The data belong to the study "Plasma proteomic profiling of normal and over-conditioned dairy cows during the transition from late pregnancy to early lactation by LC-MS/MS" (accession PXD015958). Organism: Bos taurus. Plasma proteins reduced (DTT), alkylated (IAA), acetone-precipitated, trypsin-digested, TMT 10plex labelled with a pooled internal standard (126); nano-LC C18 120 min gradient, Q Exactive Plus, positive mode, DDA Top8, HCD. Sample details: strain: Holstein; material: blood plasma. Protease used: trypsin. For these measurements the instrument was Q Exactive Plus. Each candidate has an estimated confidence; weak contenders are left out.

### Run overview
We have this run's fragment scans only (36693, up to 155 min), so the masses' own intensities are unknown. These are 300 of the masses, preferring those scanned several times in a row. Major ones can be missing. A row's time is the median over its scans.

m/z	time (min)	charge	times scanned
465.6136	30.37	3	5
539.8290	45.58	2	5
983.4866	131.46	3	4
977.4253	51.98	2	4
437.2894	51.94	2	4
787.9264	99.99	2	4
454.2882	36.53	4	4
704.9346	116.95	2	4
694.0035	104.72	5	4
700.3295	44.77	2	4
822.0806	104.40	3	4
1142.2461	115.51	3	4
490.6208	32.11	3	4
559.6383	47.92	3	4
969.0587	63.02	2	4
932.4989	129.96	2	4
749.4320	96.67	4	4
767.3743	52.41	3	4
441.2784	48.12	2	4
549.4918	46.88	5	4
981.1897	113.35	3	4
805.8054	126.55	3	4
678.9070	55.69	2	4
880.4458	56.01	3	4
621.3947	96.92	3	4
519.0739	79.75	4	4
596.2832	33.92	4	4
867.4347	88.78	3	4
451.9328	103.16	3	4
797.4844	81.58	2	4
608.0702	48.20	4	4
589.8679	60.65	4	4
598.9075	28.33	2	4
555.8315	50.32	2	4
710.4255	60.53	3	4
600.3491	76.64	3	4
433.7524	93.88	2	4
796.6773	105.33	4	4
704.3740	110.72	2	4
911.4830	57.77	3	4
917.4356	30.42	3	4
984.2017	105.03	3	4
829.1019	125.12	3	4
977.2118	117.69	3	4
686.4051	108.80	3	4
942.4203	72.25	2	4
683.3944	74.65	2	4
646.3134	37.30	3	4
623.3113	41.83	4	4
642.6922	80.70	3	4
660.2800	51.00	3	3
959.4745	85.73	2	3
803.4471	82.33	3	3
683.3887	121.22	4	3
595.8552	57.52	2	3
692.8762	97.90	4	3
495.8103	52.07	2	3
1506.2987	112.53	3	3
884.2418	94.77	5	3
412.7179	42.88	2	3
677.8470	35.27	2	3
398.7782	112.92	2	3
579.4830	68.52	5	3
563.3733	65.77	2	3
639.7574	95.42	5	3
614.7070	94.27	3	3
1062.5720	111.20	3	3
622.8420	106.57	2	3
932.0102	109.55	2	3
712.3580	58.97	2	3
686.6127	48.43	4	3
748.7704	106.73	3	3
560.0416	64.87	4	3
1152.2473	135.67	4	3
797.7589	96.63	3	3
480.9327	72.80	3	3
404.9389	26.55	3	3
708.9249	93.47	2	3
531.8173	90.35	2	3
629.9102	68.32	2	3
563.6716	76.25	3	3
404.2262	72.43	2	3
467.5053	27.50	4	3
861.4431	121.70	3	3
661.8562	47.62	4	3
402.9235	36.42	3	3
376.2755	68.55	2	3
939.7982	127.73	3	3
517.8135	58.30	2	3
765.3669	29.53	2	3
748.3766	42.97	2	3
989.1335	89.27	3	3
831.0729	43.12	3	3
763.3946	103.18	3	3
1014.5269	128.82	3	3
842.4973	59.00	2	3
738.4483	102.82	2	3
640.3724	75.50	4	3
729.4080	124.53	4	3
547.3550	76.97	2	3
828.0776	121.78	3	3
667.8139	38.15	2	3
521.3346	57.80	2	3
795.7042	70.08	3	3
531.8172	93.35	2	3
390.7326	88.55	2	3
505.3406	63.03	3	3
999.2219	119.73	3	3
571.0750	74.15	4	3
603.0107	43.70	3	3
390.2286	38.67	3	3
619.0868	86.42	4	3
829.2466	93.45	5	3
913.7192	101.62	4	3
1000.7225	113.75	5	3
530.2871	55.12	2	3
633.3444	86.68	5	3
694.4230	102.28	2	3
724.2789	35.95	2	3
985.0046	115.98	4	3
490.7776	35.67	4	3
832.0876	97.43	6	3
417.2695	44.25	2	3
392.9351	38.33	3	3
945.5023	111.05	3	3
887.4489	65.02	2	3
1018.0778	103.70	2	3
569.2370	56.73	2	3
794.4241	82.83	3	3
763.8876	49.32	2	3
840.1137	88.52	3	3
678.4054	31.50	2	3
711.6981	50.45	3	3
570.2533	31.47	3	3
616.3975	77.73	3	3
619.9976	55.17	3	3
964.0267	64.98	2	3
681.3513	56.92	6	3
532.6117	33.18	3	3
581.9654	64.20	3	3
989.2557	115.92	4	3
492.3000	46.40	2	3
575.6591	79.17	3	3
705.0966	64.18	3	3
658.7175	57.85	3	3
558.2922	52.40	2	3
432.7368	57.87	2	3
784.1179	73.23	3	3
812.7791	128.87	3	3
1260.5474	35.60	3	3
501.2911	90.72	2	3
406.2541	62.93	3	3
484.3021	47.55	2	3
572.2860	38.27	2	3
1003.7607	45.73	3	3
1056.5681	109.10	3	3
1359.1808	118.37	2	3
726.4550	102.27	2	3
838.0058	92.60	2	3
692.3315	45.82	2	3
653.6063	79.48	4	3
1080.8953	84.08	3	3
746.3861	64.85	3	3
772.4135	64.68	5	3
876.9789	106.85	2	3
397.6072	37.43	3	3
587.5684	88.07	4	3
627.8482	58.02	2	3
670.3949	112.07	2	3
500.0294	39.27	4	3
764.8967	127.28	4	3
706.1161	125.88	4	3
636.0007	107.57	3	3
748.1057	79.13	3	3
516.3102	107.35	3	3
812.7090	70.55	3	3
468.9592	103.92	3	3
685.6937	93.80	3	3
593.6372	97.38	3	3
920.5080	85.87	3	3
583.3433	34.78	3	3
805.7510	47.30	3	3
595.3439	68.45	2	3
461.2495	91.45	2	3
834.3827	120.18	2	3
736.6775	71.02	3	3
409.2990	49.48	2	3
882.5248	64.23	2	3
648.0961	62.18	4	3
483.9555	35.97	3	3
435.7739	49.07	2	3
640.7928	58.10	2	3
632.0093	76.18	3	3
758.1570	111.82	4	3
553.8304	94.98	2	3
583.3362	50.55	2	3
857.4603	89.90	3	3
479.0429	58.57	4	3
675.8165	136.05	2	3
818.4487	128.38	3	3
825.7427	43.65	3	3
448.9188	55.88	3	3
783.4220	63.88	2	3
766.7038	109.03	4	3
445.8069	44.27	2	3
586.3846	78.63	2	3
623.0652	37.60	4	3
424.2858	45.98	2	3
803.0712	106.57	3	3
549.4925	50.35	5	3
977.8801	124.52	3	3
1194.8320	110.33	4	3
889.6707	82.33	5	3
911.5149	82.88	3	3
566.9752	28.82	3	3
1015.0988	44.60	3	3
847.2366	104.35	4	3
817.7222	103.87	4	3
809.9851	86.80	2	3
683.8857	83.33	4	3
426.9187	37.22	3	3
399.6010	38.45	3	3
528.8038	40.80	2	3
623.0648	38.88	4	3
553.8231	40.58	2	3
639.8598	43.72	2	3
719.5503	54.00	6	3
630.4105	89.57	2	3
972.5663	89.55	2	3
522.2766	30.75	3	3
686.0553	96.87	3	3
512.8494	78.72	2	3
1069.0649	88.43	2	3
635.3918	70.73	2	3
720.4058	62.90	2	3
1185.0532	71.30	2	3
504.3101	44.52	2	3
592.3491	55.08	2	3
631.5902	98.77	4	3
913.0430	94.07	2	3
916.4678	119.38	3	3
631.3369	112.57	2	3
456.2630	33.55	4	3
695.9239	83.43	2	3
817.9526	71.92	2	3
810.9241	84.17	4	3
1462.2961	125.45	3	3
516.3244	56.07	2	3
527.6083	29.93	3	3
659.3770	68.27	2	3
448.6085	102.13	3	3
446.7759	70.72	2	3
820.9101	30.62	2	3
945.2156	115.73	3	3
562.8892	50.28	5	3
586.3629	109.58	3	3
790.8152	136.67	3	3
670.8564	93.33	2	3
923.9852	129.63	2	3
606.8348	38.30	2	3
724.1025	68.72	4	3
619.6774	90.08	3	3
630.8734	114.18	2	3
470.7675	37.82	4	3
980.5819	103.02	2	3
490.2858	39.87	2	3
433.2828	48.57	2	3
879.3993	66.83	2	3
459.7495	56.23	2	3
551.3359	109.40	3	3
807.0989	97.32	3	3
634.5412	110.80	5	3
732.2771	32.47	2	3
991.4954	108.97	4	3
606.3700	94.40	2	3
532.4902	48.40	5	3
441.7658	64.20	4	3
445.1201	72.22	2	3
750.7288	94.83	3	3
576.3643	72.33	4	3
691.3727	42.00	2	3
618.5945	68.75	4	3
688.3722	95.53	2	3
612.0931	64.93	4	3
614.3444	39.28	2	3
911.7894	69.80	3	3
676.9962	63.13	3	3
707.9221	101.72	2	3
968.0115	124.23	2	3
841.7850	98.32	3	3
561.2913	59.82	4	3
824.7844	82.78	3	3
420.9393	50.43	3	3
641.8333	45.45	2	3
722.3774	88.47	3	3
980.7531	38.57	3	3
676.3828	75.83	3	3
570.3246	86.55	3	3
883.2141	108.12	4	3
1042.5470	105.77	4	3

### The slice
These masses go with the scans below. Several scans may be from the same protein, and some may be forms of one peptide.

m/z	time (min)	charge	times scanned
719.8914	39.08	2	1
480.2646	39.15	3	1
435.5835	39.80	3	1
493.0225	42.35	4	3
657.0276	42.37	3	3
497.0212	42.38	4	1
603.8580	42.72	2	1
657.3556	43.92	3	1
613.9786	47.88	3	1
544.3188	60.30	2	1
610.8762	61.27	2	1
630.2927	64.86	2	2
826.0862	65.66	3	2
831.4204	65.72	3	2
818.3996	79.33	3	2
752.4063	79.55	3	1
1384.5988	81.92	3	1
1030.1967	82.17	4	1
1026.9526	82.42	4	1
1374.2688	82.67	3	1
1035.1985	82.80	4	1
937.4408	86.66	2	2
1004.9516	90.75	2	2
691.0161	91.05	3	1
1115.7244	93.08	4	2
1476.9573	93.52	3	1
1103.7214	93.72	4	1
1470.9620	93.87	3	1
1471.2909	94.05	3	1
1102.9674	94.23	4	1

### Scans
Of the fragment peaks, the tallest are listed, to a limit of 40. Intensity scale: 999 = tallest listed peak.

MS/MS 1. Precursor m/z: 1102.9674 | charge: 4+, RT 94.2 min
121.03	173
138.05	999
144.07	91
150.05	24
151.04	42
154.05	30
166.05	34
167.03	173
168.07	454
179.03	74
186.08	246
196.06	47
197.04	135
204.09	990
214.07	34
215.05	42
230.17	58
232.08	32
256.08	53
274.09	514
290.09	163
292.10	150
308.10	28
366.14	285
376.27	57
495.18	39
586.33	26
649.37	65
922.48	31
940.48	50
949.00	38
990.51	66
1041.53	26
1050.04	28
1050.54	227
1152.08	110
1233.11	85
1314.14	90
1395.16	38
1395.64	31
Explained peaks: 138.05 HexNAc fragment oxonium, 144.07 HexNAc fragment oxonium, 168.07 HexNAc-2H2O oxonium, 186.08 HexNAc-H2O oxonium, 204.09 HexNAc oxonium, 230.17 intact tag, 274.09 NeuAc-H2O oxonium, 290.09 NeuGc-H2O oxonium, 292.10 NeuAc oxonium, 308.10 NeuGc oxonium, 366.14 HexHexNAc oxonium, 376.27 y1, 649.37 y4, 922.48 y6, 949.00 Y0^2, 1050.54 Y1^2, 1152.08 Y2^2, 1233.11 Y3^2, 1314.14 Y4^2, 1395.16 Y5^2
Best hit: [TMT6plex]-N[Glycan:HexNAc4Hex5NeuAc2NeuGc1]SSLC[Carbamidomethyl]ALC[Carbamidomethyl]IGSEK[TMT6plex]
ID confidence: high

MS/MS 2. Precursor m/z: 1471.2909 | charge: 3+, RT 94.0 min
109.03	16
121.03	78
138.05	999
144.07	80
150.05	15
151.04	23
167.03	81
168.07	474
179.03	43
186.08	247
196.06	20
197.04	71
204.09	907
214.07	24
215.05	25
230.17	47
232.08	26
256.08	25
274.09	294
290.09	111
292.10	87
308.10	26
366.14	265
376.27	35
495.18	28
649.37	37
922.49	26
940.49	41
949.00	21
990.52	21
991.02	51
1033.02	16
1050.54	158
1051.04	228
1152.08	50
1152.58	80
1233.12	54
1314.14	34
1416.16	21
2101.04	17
Explained peaks: 138.05 HexNAc fragment oxonium, 144.07 HexNAc fragment oxonium, 168.07 HexNAc-2H2O oxonium, 186.08 HexNAc-H2O oxonium, 204.09 HexNAc oxonium, 230.17 intact tag, 366.14 HexHexNAc oxonium, 376.27 y1, 649.37 y4, 922.49 y6, 949.00 Y0^2, 1050.54 Y1^2, 1051.04 Y1^2+i, 1152.08 Y2^2, 1152.58 Y2^2+i, 1233.12 Y3^2, 1314.14 Y4^2
Best hit: [TMT6plex]-NSSLC[Carbamidomethyl]ALC[Carbamidomethyl]IGSEK[TMT6plex] with an N-glycan of about 2515 Da, composition not settled
ID confidence: high

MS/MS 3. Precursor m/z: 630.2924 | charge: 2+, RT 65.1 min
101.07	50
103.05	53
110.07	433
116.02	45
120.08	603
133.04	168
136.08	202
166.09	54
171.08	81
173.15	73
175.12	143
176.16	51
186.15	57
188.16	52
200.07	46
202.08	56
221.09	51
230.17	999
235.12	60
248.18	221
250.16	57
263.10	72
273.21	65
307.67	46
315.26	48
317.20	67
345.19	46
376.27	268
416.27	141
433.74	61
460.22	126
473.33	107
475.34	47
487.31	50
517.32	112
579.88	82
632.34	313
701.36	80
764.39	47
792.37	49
Explained peaks: 120.08 immonium F, 133.04 immonium C(cam), 166.09 y1, 230.17 intact tag, 263.10 y2-NH3, 317.20 b1, 416.27 b2, 632.34 b4, 792.37 b5
Best hit: [TMT6plex]-SVTDC[Carbamidomethyl]TSNF
ID confidence: very high

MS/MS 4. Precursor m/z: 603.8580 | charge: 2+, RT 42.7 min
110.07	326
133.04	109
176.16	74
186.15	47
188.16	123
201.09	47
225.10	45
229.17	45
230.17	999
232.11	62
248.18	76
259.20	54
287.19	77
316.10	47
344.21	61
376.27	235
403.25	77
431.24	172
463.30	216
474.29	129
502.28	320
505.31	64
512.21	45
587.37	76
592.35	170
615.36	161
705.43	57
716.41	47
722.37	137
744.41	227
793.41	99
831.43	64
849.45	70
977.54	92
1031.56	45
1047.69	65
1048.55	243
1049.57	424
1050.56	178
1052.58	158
Explained peaks: 230.17 intact tag, 259.20 a1, 287.19 b1, 344.21 b2, 376.27 y1, 403.25 a3, 431.24 b3, 463.30 y2, 474.29 a4, 502.28 b4, 587.37 a5, 592.35 y3, 615.36 b5, 705.43 y4, 716.41 a6, 744.41 b6, 831.43 b7
Best hit: [TMT6plex]-GGSAIESK[TMT6plex]
ID confidence: very high

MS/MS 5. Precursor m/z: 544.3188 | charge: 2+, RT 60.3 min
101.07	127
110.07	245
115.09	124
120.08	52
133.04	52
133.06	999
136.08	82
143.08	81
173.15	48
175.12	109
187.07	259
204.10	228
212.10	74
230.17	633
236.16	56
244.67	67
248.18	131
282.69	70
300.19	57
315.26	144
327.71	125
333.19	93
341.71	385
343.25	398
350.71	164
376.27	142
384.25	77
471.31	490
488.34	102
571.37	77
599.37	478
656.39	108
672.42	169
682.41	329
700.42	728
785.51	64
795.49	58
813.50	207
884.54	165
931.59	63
Explained peaks: 101.07 immonium Q, 115.09 internal-AA-CO, 133.06 y1, 143.08 internal-AA, 187.07 y2-NH3, 204.10 y2, 230.17 intact tag, 315.26 a1, 343.25 b1, 471.31 b2, 571.37 a3, 599.37 b3, 672.42 a4, 682.41 b4-H2O, 700.42 b4, 785.51 a5, 795.49 b5-H2O, 813.50 b5, 884.54 b6
Best hit: [TMT6plex]-IQQTIAAN
ID confidence: very high

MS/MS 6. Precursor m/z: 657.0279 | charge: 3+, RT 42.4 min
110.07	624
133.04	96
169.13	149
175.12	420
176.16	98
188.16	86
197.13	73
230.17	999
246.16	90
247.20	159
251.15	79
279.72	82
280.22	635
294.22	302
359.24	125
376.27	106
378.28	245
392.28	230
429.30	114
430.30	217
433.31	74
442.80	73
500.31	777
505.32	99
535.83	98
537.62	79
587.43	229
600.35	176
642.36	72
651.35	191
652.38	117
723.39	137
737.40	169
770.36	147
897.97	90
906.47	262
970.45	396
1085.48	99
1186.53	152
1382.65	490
Explained peaks: 110.07 immonium H, 133.04 immonium C(cam), 169.13 internal-PV-CO, 175.12 y1, 197.13 internal-PV, 230.17 intact tag, 246.16 y2, 251.15 internal-HL, 294.22 b1^2, 359.24 y3, 392.28 b3^2, 442.80 b4^2, 500.31 b5^2, 535.83 b6^2, 587.43 b1, 600.35 b7^2, 651.35 parent-NH3^3, 737.40 b9^2, 970.45 y8, 1085.48 y9, 1186.53 y10, 1382.65 y12
Best hit: [TMT6plex]-K[TMT6plex]PVTDAENC[Carbamidomethyl]HLAR
ID confidence: very high

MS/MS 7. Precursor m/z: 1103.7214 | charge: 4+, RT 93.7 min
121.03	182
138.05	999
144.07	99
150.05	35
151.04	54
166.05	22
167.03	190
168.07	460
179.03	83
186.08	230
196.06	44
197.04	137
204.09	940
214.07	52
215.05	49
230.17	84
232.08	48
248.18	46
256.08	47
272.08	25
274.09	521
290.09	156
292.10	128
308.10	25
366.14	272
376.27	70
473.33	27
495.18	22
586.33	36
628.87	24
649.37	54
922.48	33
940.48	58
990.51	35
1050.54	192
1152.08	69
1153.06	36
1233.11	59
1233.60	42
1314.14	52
Explained peaks: 138.05 HexNAc fragment oxonium, 144.07 HexNAc fragment oxonium, 168.07 HexNAc-2H2O oxonium, 186.08 HexNAc-H2O oxonium, 204.09 HexNAc oxonium, 230.17 intact tag, 366.14 HexHexNAc oxonium, 376.27 y1, 649.37 y4, 922.48 y6, 1050.54 Y1^2, 1152.08 Y2^2, 1233.11 Y3^2, 1314.14 Y4^2
Best hit: [TMT6plex]-NSSLC[Carbamidomethyl]ALC[Carbamidomethyl]IGSEK[TMT6plex] carrying about 2515 Da of N-glycan of unsettled composition
ID confidence: high

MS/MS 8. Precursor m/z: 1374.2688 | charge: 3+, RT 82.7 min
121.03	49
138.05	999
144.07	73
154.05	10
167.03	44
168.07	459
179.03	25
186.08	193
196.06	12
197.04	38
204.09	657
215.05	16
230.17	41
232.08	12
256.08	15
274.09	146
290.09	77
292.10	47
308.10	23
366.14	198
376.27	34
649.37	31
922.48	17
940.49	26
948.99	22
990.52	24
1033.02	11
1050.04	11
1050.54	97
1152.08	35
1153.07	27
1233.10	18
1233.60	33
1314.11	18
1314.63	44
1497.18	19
Explained peaks: 138.05 HexNAc fragment oxonium, 144.07 HexNAc fragment oxonium, 168.07 HexNAc-2H2O oxonium, 186.08 HexNAc-H2O oxonium, 204.09 HexNAc oxonium, 230.17 intact tag, 366.14 HexHexNAc oxonium, 376.27 y1, 649.37 y4, 922.48 y6, 948.99 Y0^2, 1050.54 Y1^2, 1152.08 Y2^2, 1233.10 Y3^2, 1233.60 Y3^2+i, 1314.11 Y4^2
Best hit: [TMT6plex]-NSSLC[Carbamidomethyl]ALC[Carbamidomethyl]IGSEK[TMT6plex] plus an N-glycan near 2223 Da; its composition is open, taking the precursor as the M+1 isotope peak
ID confidence: high

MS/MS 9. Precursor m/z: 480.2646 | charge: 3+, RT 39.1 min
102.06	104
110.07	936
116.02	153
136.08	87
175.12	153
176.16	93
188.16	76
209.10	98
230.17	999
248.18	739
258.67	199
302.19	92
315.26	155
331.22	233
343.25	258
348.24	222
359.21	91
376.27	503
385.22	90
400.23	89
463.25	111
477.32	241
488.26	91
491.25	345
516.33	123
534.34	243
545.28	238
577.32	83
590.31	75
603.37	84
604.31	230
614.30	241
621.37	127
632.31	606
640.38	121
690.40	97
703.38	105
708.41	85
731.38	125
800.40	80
Explained peaks: 102.06 immonium E, 230.17 intact tag, 258.67 y3-H2O^2, 302.19 y4-H2O^2, 331.22 a1, 359.21 b1, 376.27 y1, 477.32 y2, 488.26 b2, 516.33 y3-H2O, 534.34 y3, 545.28 b3, 603.37 y4-H2O, 604.31 a4, 614.30 b4-H2O, 621.37 y4, 632.31 b4, 690.40 y5-H2O, 703.38 a5, 708.41 y5, 731.38 b5, 800.40 b6-H2O
Best hit: [TMT6plex]-EEGSVSSGTK[TMT6plex]
ID confidence: very high

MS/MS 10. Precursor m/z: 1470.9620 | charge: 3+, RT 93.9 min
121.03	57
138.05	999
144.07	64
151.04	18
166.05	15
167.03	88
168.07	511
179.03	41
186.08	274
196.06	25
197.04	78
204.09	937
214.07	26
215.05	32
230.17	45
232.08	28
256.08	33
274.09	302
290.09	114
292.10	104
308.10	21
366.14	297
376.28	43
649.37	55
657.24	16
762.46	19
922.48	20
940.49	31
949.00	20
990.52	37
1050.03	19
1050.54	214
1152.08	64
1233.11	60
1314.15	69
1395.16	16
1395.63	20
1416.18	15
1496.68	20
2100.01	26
Explained peaks: 138.05 HexNAc fragment oxonium, 144.07 HexNAc fragment oxonium, 168.07 HexNAc-2H2O oxonium, 186.08 HexNAc-H2O oxonium, 204.09 HexNAc oxonium, 230.17 intact tag, 274.09 NeuAc-H2O oxonium, 290.09 NeuGc-H2O oxonium, 292.10 NeuAc oxonium, 308.10 NeuGc oxonium, 366.14 HexHexNAc oxonium, 376.28 y1, 649.37 y4, 657.24 HexHexNAcNeuAc oxonium, 762.46 y5, 922.48 y6, 949.00 Y0^2, 1050.54 Y1^2, 1152.08 Y2^2, 1233.11 Y3^2, 1314.15 Y4^2, 1395.16 Y5^2
Best hit: [TMT6plex]-N[Glycan:HexNAc4Hex5NeuAc2NeuGc1]SSLC[Carbamidomethyl]ALC[Carbamidomethyl]IGSEK[TMT6plex] with an M+2 precursor
ID confidence: high

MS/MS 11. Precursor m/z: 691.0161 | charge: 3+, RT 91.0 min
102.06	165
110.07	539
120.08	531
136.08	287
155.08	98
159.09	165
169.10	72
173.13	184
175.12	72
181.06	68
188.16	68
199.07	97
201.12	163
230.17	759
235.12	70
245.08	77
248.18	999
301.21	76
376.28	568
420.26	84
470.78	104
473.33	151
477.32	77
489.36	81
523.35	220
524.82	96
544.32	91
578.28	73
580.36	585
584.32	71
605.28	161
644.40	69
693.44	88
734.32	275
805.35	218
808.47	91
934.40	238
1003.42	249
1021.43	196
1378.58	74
Explained peaks: 102.06 immonium E, 120.08 immonium F, 173.13 internal-SL-CO, 201.12 internal-SL, 230.17 intact tag, 245.08 internal-ED, 376.28 y1, 523.35 y2, 580.36 y3, 605.28 b3, 693.44 y4, 734.32 b4, 805.35 b5, 808.47 y5, 934.40 b6, 1003.42 b7-H2O, 1021.43 b7, 1378.58 b10
Best hit: [TMT6plex]-MEDEAESLEDLGFK[TMT6plex]
ID confidence: very high

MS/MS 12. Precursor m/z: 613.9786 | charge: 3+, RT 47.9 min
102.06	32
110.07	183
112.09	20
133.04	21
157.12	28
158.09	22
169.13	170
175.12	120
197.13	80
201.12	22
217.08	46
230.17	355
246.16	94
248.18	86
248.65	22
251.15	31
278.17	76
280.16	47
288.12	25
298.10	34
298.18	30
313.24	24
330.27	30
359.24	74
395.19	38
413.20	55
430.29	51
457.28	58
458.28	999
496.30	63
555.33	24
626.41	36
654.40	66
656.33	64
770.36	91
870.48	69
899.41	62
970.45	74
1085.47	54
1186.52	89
Against scan 6, this peptide measures about 129.15 Da lighter. Shared peaks include that scan's y1, y2, y3, y8, y9 and y10. Shifted by that mass: that scan's b1 to 458.28.
Explained peaks: 102.06 immonium E, 110.07 immonium H, 112.09 immonium R-NH3, 133.04 immonium C(cam), 158.09 y1-NH3, 169.13 internal-PV-CO, 175.12 y1, 197.13 internal-PV, 201.12 internal-VT, 217.08 internal-TD, 230.17 intact tag, 246.16 y2, 248.65 y4^2, 251.15 internal-HL, 278.17 b2^2, 280.16 internal-PVT-H2O, 288.12 internal-TDA, 298.10 internal-C[Carbamidomethyl]H, 298.18 internal-PVT, 359.24 y3, 413.20 internal-PVTD, 430.29 a1, 458.28 b1, 496.30 y4, 555.33 b2, 626.41 a3, 654.40 b3, 656.33 y5, 770.36 y6, 870.48 b5, 899.41 y7, 970.45 y8, 1085.47 y9, 1186.52 y10
Best hit: [TMT6plex]-K[Succinyl]PVTDAENC[Carbamidomethyl]HLAR
ID confidence: high

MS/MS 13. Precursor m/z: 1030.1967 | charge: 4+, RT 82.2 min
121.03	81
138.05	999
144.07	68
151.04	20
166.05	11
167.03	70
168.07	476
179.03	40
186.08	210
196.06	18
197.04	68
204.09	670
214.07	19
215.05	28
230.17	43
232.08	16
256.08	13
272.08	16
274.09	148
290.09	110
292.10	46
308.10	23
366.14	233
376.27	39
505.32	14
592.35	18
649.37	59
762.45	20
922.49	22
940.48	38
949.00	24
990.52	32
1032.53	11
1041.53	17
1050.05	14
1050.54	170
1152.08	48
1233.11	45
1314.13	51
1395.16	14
Explained peaks: 138.05 HexNAc fragment oxonium, 144.07 HexNAc fragment oxonium, 168.07 HexNAc-2H2O oxonium, 186.08 HexNAc-H2O oxonium, 204.09 HexNAc oxonium, 230.17 intact tag, 274.09 NeuAc-H2O oxonium, 290.09 NeuGc-H2O oxonium, 292.10 NeuAc oxonium, 308.10 NeuGc oxonium, 366.14 HexHexNAc oxonium, 376.27 y1, 505.32 y2, 592.35 y3, 649.37 y4, 762.45 y5, 922.49 y6, 949.00 Y0^2, 1050.54 Y1^2, 1152.08 Y2^2, 1233.11 Y3^2, 1314.13 Y4^2, 1395.16 Y5^2
Best hit: [TMT6plex]-N[Glycan:HexNAc4Hex5NeuAc1NeuGc1]SSLC[Carbamidomethyl]ALC[Carbamidomethyl]IGSEK[TMT6plex]
ID confidence: high

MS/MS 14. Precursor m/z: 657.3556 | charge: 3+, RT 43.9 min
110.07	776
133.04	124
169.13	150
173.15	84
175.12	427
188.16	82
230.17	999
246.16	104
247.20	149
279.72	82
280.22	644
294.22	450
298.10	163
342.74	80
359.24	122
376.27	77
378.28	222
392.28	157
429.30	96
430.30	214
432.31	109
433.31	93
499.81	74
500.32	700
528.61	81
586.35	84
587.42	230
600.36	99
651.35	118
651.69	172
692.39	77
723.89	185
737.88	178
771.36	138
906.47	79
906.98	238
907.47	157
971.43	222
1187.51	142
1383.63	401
Against scan 6, this peptide measures about 0.98 Da heavier. The peaks in common include that scan's b1, b1^2, b3^2, b5^2, b7^2, y1, y2 and y3. Shifted by that mass, divided by the ion's charge: that scan's b9^2 to 737.88, y8 to 971.43, y10 to 1187.51, y12 to 1383.63.
Explained peaks: 110.07 immonium H, 133.04 immonium C(cam), 175.12 y1, 230.17 intact tag, 246.16 y2, 294.22 b1^2, 298.10 internal-C[Carbamidomethyl]H, 342.74 b2^2, 359.24 y3, 392.28 b3^2, 500.32 b5^2, 587.42 b1, 600.36 b7^2, 651.35 parent-H2O^3, 651.69 parent-NH3^3, 737.88 b9^2, 771.36 y6, 971.43 y8, 1187.51 y10, 1383.63 y12
Best hit: [TMT6plex]-K[TMT6plex]PVTDAEN[Deamidated]C[Carbamidomethyl]HLAR
ID confidence: very high

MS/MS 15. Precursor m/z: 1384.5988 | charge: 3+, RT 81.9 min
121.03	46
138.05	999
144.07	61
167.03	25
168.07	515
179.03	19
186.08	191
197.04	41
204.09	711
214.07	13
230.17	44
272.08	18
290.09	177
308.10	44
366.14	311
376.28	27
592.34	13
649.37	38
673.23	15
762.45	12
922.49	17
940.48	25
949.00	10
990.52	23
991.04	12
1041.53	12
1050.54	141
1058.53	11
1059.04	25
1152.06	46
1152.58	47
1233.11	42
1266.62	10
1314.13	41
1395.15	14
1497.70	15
Explained peaks: 138.05 HexNAc fragment oxonium, 144.07 HexNAc fragment oxonium, 168.07 HexNAc-2H2O oxonium, 186.08 HexNAc-H2O oxonium, 204.09 HexNAc oxonium, 230.17 intact tag, 290.09 NeuGc-H2O oxonium, 308.10 NeuGc oxonium, 366.14 HexHexNAc oxonium, 376.28 y1, 592.34 y3, 649.37 y4, 762.45 y5, 922.49 y6, 949.00 Y0^2, 1050.54 Y1^2, 1152.06 Y2^2, 1233.11 Y3^2, 1266.62 y9, 1314.13 Y4^2, 1395.15 Y5^2
Best hit: [TMT6plex]-N[Glycan:HexNAc4Hex7NeuGc1]SSLC[Carbamidomethyl]ALC[Carbamidomethyl]IGSEK[TMT6plex] with an M+1 precursor
ID confidence: high

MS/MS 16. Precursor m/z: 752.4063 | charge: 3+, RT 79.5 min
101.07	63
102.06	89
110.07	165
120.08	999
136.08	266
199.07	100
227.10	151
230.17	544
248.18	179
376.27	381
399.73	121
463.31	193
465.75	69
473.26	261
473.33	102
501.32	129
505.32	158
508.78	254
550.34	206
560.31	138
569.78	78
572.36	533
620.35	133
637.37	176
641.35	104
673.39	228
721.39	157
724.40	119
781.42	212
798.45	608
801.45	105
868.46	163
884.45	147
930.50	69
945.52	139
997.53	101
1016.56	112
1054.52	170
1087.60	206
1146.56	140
Explained peaks: 102.06 immonium E, 120.08 immonium F, 227.10 internal-PE, 230.17 intact tag, 376.27 y1, 463.31 y2, 473.33 a3, 501.32 b3, 550.34 y3, 572.36 b4, 620.35 y4-NH3, 637.37 y4, 724.40 y5, 781.42 y6, 798.45 b6, 868.46 y7, 945.52 b7, 1016.56 b8, 1054.52 y9, 1087.60 b9
Best hit: [TMT6plex]-TGLAPEFAALGESGSSSSK[TMT6plex] with an M+1 precursor
ID confidence: very high

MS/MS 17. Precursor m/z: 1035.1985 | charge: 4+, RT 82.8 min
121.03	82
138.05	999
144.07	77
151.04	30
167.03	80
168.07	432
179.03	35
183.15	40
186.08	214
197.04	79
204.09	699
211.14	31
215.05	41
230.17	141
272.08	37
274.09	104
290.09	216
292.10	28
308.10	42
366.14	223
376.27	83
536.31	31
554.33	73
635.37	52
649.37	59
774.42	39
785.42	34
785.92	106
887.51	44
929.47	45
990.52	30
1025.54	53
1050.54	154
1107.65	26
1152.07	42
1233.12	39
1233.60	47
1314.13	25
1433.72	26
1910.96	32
Explained peaks: none
Best hit: unidentified

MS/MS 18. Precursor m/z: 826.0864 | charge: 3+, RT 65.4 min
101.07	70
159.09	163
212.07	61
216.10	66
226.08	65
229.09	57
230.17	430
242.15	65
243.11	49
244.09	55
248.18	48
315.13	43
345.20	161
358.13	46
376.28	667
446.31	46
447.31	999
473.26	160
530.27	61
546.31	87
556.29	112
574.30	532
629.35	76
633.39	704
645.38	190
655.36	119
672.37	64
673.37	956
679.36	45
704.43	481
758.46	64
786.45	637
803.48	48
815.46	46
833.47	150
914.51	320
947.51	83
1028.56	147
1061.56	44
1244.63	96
Explained peaks: 101.07 immonium Q, 159.09 immonium W, 216.10 internal-NT, 226.08 internal-NE-H2O, 229.09 internal-NN, 230.17 intact tag, 242.15 internal-IQ, 243.11 internal-QN, 244.09 internal-NE, 315.13 internal-NEA, 345.20 b1, 358.13 internal-NNE, 376.28 y1, 447.31 y2, 473.26 b2, 546.31 a3, 556.29 b3-H2O, 574.30 b3, 633.39 y3, 645.38 a4, 655.36 b4-H2O, 673.37 b4, 704.43 y4, 758.46 a5, 786.45 b5, 815.46 y5-H2O, 833.47 y5, 914.51 b6, 947.51 y6, 1028.56 b7, 1061.56 y7, 1244.63 b9
Best hit: [TMT6plex]-DQTVIQNTDGNNNEAWAK[TMT6plex]
ID confidence: very high

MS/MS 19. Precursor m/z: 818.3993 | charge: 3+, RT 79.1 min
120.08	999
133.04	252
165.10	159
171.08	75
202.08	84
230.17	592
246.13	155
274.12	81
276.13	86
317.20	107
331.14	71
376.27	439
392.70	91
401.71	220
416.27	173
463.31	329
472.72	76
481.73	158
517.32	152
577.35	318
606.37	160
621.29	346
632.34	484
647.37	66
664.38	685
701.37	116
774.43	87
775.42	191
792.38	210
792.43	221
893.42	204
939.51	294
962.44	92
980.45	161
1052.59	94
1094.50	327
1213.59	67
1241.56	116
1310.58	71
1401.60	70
Against scan 3, the neutral mass is about 1193.61 Da heavier. Recurring here: scan 3's b1, b2 and b4.
Explained peaks: 120.08 immonium F, 133.04 immonium C(cam), 202.08 internal-SN, 230.17 intact tag, 246.13 internal-C[Carbamidomethyl]L-CO, 274.12 internal-C[Carbamidomethyl]L, 276.13 internal-FQ, 317.20 b1, 376.27 y1, 416.27 b2, 463.31 y2, 517.32 b3, 577.35 y3, 632.34 b4, 664.38 y4, 774.43 y5-H2O, 775.42 y5-NH3, 893.42 b6, 939.51 y6, 962.44 b7-H2O, 980.45 b7, 1052.59 y7, 1094.50 b8, 1241.56 b9, 1401.60 b10
Best hit: [TMT6plex]-SVTDC[Carbamidomethyl]TSNFC[Carbamidomethyl]LFQSNSK[TMT6plex]
ID confidence: very high

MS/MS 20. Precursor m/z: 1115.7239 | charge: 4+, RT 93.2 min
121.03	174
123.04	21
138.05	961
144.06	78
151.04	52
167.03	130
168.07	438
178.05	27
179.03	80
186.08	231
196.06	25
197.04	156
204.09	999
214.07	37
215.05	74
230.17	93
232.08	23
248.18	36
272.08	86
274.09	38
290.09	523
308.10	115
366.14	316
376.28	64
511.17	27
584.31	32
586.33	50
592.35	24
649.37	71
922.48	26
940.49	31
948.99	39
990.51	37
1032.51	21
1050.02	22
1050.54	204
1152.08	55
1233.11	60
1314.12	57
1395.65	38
Explained peaks: 138.05 HexNAc fragment oxonium, 144.06 HexNAc fragment oxonium, 168.07 HexNAc-2H2O oxonium, 186.08 HexNAc-H2O oxonium, 204.09 HexNAc oxonium, 230.17 intact tag, 290.09 NeuGc-H2O oxonium, 308.10 NeuGc oxonium, 366.14 HexHexNAc oxonium, 376.28 y1, 592.35 y3, 649.37 y4, 922.48 y6, 948.99 Y0^2, 1050.54 Y1^2, 1152.08 Y2^2, 1233.11 Y3^2, 1314.12 Y4^2
Best hit: [TMT6plex]-N[Glycan:HexNAc4Hex7NeuGc2]SSLC[Carbamidomethyl]ALC[Carbamidomethyl]IGSEK[TMT6plex] with an M+2 precursor
ID confidence: high

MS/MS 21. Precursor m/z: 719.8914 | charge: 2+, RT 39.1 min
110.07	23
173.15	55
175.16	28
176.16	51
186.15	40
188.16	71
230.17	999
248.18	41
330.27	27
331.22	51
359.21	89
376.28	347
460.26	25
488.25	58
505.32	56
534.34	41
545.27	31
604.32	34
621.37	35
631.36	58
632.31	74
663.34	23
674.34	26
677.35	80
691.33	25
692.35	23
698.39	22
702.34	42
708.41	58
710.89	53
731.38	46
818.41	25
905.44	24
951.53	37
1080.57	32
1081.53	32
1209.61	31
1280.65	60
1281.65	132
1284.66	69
The same neutral mass as scan 9, at another charge and at about the same time. The peaks in common include that scan's b2, b3, b4, b5, y1, y3, y4 and y5.
Explained peaks: 230.17 intact tag, 331.22 a1, 359.21 b1, 376.28 y1, 460.26 a2, 488.25 b2, 534.34 y3, 545.27 b3, 604.32 a4, 621.37 y4, 632.31 b4, 708.41 y5, 710.89 parent-H2O^2, 731.38 b5, 818.41 b6, 905.44 b7, 951.53 y8, 1080.57 y9
Best hit: [TMT6plex]-EEGSVSSGTK[TMT6plex]
ID confidence: very high

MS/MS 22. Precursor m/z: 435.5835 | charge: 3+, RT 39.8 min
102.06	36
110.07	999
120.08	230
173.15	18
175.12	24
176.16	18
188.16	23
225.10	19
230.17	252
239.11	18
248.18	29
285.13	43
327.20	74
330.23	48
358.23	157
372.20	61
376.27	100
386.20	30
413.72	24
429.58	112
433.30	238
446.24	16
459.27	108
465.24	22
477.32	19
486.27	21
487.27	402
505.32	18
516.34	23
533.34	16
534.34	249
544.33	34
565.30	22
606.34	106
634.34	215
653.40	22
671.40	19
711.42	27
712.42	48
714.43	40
Explained peaks: 102.06 immonium E, 110.07 immonium H, 120.08 immonium F, 230.17 intact tag, 239.11 internal-HT, 285.13 internal-FH, 327.20 y4-H2O^2, 330.23 a1, 358.23 b1, 376.27 y1, 386.20 b4^2, 429.58 parent-H2O^3, 433.30 y2, 459.27 a2, 487.27 b2, 516.34 y3-H2O, 534.34 y3, 606.34 a3, 634.34 b3, 653.40 y4-H2O, 671.40 y4
Best hit: [TMT6plex]-QEFHTGK[TMT6plex]
ID confidence: very high

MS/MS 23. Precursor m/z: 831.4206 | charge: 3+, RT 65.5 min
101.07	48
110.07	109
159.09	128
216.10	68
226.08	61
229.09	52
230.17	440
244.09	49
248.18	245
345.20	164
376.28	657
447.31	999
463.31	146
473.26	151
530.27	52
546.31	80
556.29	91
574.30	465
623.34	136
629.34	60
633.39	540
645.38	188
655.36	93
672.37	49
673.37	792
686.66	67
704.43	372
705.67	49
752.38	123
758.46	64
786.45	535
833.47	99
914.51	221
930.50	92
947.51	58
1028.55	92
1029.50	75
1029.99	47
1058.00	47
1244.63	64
Explained peaks: none
Best hit: unidentified

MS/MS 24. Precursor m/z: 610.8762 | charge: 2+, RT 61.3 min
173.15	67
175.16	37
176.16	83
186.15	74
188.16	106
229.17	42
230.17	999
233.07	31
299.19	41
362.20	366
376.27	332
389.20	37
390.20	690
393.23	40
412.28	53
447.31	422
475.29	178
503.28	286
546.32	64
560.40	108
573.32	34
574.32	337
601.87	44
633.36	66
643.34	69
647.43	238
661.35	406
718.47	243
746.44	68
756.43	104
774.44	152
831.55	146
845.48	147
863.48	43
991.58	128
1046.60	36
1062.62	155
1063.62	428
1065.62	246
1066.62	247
Explained peaks: 230.17 intact tag, 362.20 a1, 376.27 y1, 390.20 b1, 447.31 y2, 475.29 a2, 503.28 b2, 546.32 a3, 560.40 y3, 574.32 b3, 601.87 parent-H2O^2, 633.36 a4, 643.34 b4-H2O, 647.43 y4, 661.35 b4, 718.47 y5, 746.44 a5, 756.43 b5-H2O, 774.44 b5, 831.55 y6, 845.48 b6
Best hit: [TMT6plex]-C[Carbamidomethyl]LASIAK[TMT6plex]
ID confidence: very high

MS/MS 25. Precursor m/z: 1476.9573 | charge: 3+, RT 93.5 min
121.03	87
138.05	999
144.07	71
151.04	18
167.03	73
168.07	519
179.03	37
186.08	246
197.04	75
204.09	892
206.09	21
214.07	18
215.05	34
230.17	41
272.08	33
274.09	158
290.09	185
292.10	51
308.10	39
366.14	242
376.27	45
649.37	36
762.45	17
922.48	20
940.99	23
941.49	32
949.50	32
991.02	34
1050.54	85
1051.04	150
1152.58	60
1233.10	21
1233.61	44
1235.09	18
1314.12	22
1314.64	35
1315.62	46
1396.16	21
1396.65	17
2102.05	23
Explained peaks: 138.05 HexNAc fragment oxonium, 144.07 HexNAc fragment oxonium, 168.07 HexNAc-2H2O oxonium, 186.08 HexNAc-H2O oxonium, 204.09 HexNAc oxonium, 230.17 intact tag, 274.09 NeuAc-H2O oxonium, 292.10 NeuAc oxonium, 366.14 HexHexNAc oxonium, 376.27 y1, 649.37 y4, 762.45 y5, 922.48 y6, 1050.54 Y1^2, 1051.04 Y1^2+i, 1233.10 Y3^2, 1233.61 Y3^2+i, 1314.12 Y4^2
Best hit: [TMT6plex]-NSSLC[Carbamidomethyl]ALC[Carbamidomethyl]IGSEK[TMT6plex] plus an N-glycan near 2530 Da; its composition is open, taking the precursor as the M+2 isotope peak
ID confidence: high

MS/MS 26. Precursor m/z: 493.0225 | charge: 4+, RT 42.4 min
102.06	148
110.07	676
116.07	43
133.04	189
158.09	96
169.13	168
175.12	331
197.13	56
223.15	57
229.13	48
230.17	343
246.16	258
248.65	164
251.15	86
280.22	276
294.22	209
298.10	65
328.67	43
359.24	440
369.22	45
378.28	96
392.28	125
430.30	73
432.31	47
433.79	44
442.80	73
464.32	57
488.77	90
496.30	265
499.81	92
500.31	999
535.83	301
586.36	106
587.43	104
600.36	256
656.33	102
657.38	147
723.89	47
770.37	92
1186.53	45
Same neutral mass as scan 6, at another charge and at about the same time. Shared peaks include that scan's b4^2, b5^2, b6^2, b7^2, y1, y2, y3 and y10.
Explained peaks: 102.06 immonium E, 110.07 immonium H, 133.04 immonium C(cam), 158.09 y1-NH3, 169.13 internal-PV-CO, 175.12 y1, 197.13 internal-PV, 223.15 internal-HL-CO, 229.13 y2-NH3, 230.17 intact tag, 246.16 y2, 248.65 y4^2, 251.15 internal-HL, 294.22 b1^2, 298.10 internal-C[Carbamidomethyl]H, 328.67 y5^2, 359.24 y3, 392.28 b3^2, 433.79 b4-H2O^2, 442.80 b4^2, 488.77 parent-NH3^4, 496.30 y4, 500.31 b5^2, 535.83 b6^2, 587.43 b1, 600.36 b7^2, 656.33 y5, 657.38 b8^2, 770.37 y6, 1186.53 y10
Best hit: [TMT6plex]-K[TMT6plex]PVTDAENC[Carbamidomethyl]HLAR
ID confidence: very high

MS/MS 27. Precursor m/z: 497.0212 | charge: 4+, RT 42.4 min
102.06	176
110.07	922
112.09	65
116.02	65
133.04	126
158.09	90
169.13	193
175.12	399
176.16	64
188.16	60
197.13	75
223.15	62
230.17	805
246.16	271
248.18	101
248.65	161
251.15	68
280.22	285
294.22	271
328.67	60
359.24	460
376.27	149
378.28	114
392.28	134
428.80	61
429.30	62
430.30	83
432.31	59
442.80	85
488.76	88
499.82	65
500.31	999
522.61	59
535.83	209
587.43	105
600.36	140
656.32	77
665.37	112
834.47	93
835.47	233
Explained peaks: none
Best hit: unassigned

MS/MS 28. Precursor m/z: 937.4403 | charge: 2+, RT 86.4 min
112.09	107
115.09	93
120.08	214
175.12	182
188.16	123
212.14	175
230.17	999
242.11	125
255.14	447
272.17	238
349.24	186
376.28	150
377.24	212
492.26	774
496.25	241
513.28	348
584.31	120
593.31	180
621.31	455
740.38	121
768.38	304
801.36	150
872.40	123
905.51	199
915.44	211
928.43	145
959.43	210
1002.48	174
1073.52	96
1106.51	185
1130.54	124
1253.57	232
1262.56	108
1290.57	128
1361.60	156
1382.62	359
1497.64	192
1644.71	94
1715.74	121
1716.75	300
Explained peaks: 112.09 immonium R-NH3, 120.08 immonium F, 175.12 y1, 230.17 intact tag, 242.11 internal-PGS, 255.14 y2-NH3, 272.17 y2, 349.24 a1, 377.24 b1, 492.26 b2, 496.25 y5-NH3, 513.28 y5, 584.31 y6, 593.31 a3, 621.31 b3, 740.38 a4, 768.38 b4, 801.36 y8, 872.40 y9, 915.44 b5, 928.43 parent-H2O^2, 959.43 y10, 1002.48 b6, 1073.52 b7, 1106.51 y11, 1130.54 b8, 1253.57 y12, 1262.56 a9, 1290.57 b9, 1361.60 b10, 1382.62 y13, 1497.64 y14
Best hit: [TMT6plex]-FDEFFSAGC[Carbamidomethyl]APGSPR
ID confidence: very high

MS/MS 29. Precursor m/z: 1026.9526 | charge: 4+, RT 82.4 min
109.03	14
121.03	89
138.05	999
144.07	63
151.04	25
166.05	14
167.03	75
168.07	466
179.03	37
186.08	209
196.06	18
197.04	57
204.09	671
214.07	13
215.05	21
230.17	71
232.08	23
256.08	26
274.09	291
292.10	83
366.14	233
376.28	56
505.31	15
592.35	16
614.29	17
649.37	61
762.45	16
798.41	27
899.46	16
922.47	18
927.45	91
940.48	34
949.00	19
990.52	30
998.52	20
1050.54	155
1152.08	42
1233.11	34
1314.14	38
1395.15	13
Explained peaks: 138.05 HexNAc fragment oxonium, 144.07 HexNAc fragment oxonium, 168.07 HexNAc-2H2O oxonium, 186.08 HexNAc-H2O oxonium, 204.09 HexNAc oxonium, 230.17 intact tag, 274.09 NeuAc-H2O oxonium, 292.10 NeuAc oxonium, 366.14 HexHexNAc oxonium, 376.28 y1, 505.31 y2, 592.35 y3, 649.37 y4, 762.45 y5, 922.47 y6, 949.00 Y0^2, 1050.54 Y1^2, 1152.08 Y2^2, 1233.11 Y3^2, 1314.14 Y4^2, 1395.15 Y5^2
Best hit: [TMT6plex]-NSSLC[Carbamidomethyl]ALC[Carbamidomethyl]IGSEK[TMT6plex] plus an N-glycan near 2206 Da; its composition is open, taking the precursor as the M+2 isotope peak
ID confidence: high

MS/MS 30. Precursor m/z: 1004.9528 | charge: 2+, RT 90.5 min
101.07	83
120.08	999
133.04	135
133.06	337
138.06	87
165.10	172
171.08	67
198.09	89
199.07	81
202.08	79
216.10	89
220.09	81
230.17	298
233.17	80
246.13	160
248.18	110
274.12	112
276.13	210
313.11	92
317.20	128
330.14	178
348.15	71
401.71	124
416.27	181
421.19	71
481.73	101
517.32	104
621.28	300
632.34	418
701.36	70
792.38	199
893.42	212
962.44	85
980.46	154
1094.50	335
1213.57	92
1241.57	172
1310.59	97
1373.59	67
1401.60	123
Compared with scan 19, this peptide measures about 444.29 Da lighter. Recurring here: scan 19's b2, b3, b4, b6, b7, b8, b9 and b10. Moved by the same mass: scan 19's y3 to 133.06 (y1 here), y4 to 220.09 (y2 here).
Explained peaks: 101.07 immonium Q, 120.08 immonium F, 133.04 immonium C(cam), 133.06 y1, 198.09 internal-QS-H2O, 202.08 y2-H2O, 216.10 internal-QS, 220.09 y2, 230.17 intact tag, 246.13 internal-C[Carbamidomethyl]L-CO, 274.12 internal-C[Carbamidomethyl]L, 276.13 internal-FQ, 317.20 b1, 330.14 y3-H2O, 348.15 y3, 416.27 b2, 421.19 internal-FC[Carbamidomethyl]L, 517.32 b3, 632.34 b4, 792.38 b5, 893.42 b6, 962.44 b7-H2O, 980.46 b7, 1094.50 b8, 1213.57 a9, 1241.57 b9, 1401.60 b10
Best hit: [TMT6plex]-SVTDC[Carbamidomethyl]TSNFC[Carbamidomethyl]LFQSN
ID confidence: very high

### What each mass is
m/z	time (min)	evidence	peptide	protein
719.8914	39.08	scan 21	[TMT6plex]-EEGSVSSGTK[TMT6plex]	FGA
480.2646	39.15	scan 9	[TMT6plex]-EEGSVSSGTK[TMT6plex]	FGA
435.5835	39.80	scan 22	[TMT6plex]-QEFHTGK[TMT6plex]	FGA
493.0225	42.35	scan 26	[TMT6plex]-K[TMT6plex]PVTDAENC[Carbamidomethyl]HLAR	TF
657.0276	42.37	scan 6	[TMT6plex]-K[TMT6plex]PVTDAENC[Carbamidomethyl]HLAR	TF
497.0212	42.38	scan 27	unknown	-
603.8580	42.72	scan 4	[TMT6plex]-GGSAIESK[TMT6plex]	FGA
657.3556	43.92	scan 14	[TMT6plex]-K[TMT6plex]PVTDAEN[Deamidated]C[Carbamidomethyl]HLAR	TF
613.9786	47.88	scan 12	[TMT6plex]-K[Succinyl]PVTDAENC[Carbamidomethyl]HLAR	TF
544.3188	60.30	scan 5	[TMT6plex]-IQQTIAAN	Trypsin (P00761) of Sus scrofa, a contaminant
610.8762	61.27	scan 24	[TMT6plex]-C[Carbamidomethyl]LASIAK[TMT6plex]	TF
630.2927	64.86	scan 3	[TMT6plex]-SVTDC[Carbamidomethyl]TSNF	TF
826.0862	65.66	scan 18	[TMT6plex]-DQTVIQNTDGNNNEAWAK[TMT6plex]	TF
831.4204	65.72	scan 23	unknown	-
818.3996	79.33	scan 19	[TMT6plex]-SVTDC[Carbamidomethyl]TSNFC[Carbamidomethyl]LFQSNSK[TMT6plex]	TF
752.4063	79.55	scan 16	[TMT6plex]-TGLAPEFAALGESGSSSSK[TMT6plex] with an M+1 precursor	FGA
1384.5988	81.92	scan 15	[TMT6plex]-N[Glycan:HexNAc4Hex7NeuGc1]SSLC[Carbamidomethyl]ALC[Carbamidomethyl]IGSEK[TMT6plex] with an M+1 precursor	TF
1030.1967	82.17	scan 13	[TMT6plex]-N[Glycan:HexNAc4Hex5NeuAc1NeuGc1]SSLC[Carbamidomethyl]ALC[Carbamidomethyl]IGSEK[TMT6plex]	TF
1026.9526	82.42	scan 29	[TMT6plex]-NSSLC[Carbamidomethyl]ALC[Carbamidomethyl]IGSEK[TMT6plex] plus an N-glycan near 2206 Da; its composition is open, taking the precursor as the M+2 isotope peak	TF
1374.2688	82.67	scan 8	[TMT6plex]-NSSLC[Carbamidomethyl]ALC[Carbamidomethyl]IGSEK[TMT6plex] plus an N-glycan near 2223 Da; its composition is open, taking the precursor as the M+1 isotope peak	TF
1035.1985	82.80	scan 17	unknown	-
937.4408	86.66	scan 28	[TMT6plex]-FDEFFSAGC[Carbamidomethyl]APGSPR	TF
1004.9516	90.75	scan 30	[TMT6plex]-SVTDC[Carbamidomethyl]TSNFC[Carbamidomethyl]LFQSN	TF
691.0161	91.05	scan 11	[TMT6plex]-MEDEAESLEDLGFK[TMT6plex]	FGA
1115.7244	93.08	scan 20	[TMT6plex]-N[Glycan:HexNAc4Hex7NeuGc2]SSLC[Carbamidomethyl]ALC[Carbamidomethyl]IGSEK[TMT6plex] with an M+2 precursor	TF
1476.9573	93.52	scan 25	[TMT6plex]-NSSLC[Carbamidomethyl]ALC[Carbamidomethyl]IGSEK[TMT6plex] plus an N-glycan near 2530 Da; its composition is open, taking the precursor as the M+2 isotope peak	TF
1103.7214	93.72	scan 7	[TMT6plex]-NSSLC[Carbamidomethyl]ALC[Carbamidomethyl]IGSEK[TMT6plex] plus an N-glycan near 2515 Da; its composition is open	TF
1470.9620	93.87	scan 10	[TMT6plex]-N[Glycan:HexNAc4Hex5NeuAc2NeuGc1]SSLC[Carbamidomethyl]ALC[Carbamidomethyl]IGSEK[TMT6plex] with an M+2 precursor	TF
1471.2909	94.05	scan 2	[TMT6plex]-NSSLC[Carbamidomethyl]ALC[Carbamidomethyl]IGSEK[TMT6plex] plus an N-glycan near 2515 Da; its composition is open	TF
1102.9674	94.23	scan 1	[TMT6plex]-N[Glycan:HexNAc4Hex5NeuAc2NeuGc1]SSLC[Carbamidomethyl]ALC[Carbamidomethyl]IGSEK[TMT6plex]	TF

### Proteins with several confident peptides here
- Scans 1, 2, 3, 6, 7, 8, 10, 12, 13, 14, 15, 18, 19, 20, 24, 25, 26, 28, 29 and 30: 8 peptides of Serotransferrin (TF, Q29443). These scans cover residues 499-526, 561-578, 595-607, 637-653 and 663-669 of its 704 residues.
- Scans 4, 9, 11, 16, 21 and 22: 5 peptides of Fibrinogen alpha chain (FGA, P02672). These scans cover residues 410-426, 525-543, 561-568 and 572-585 of its 615 residues.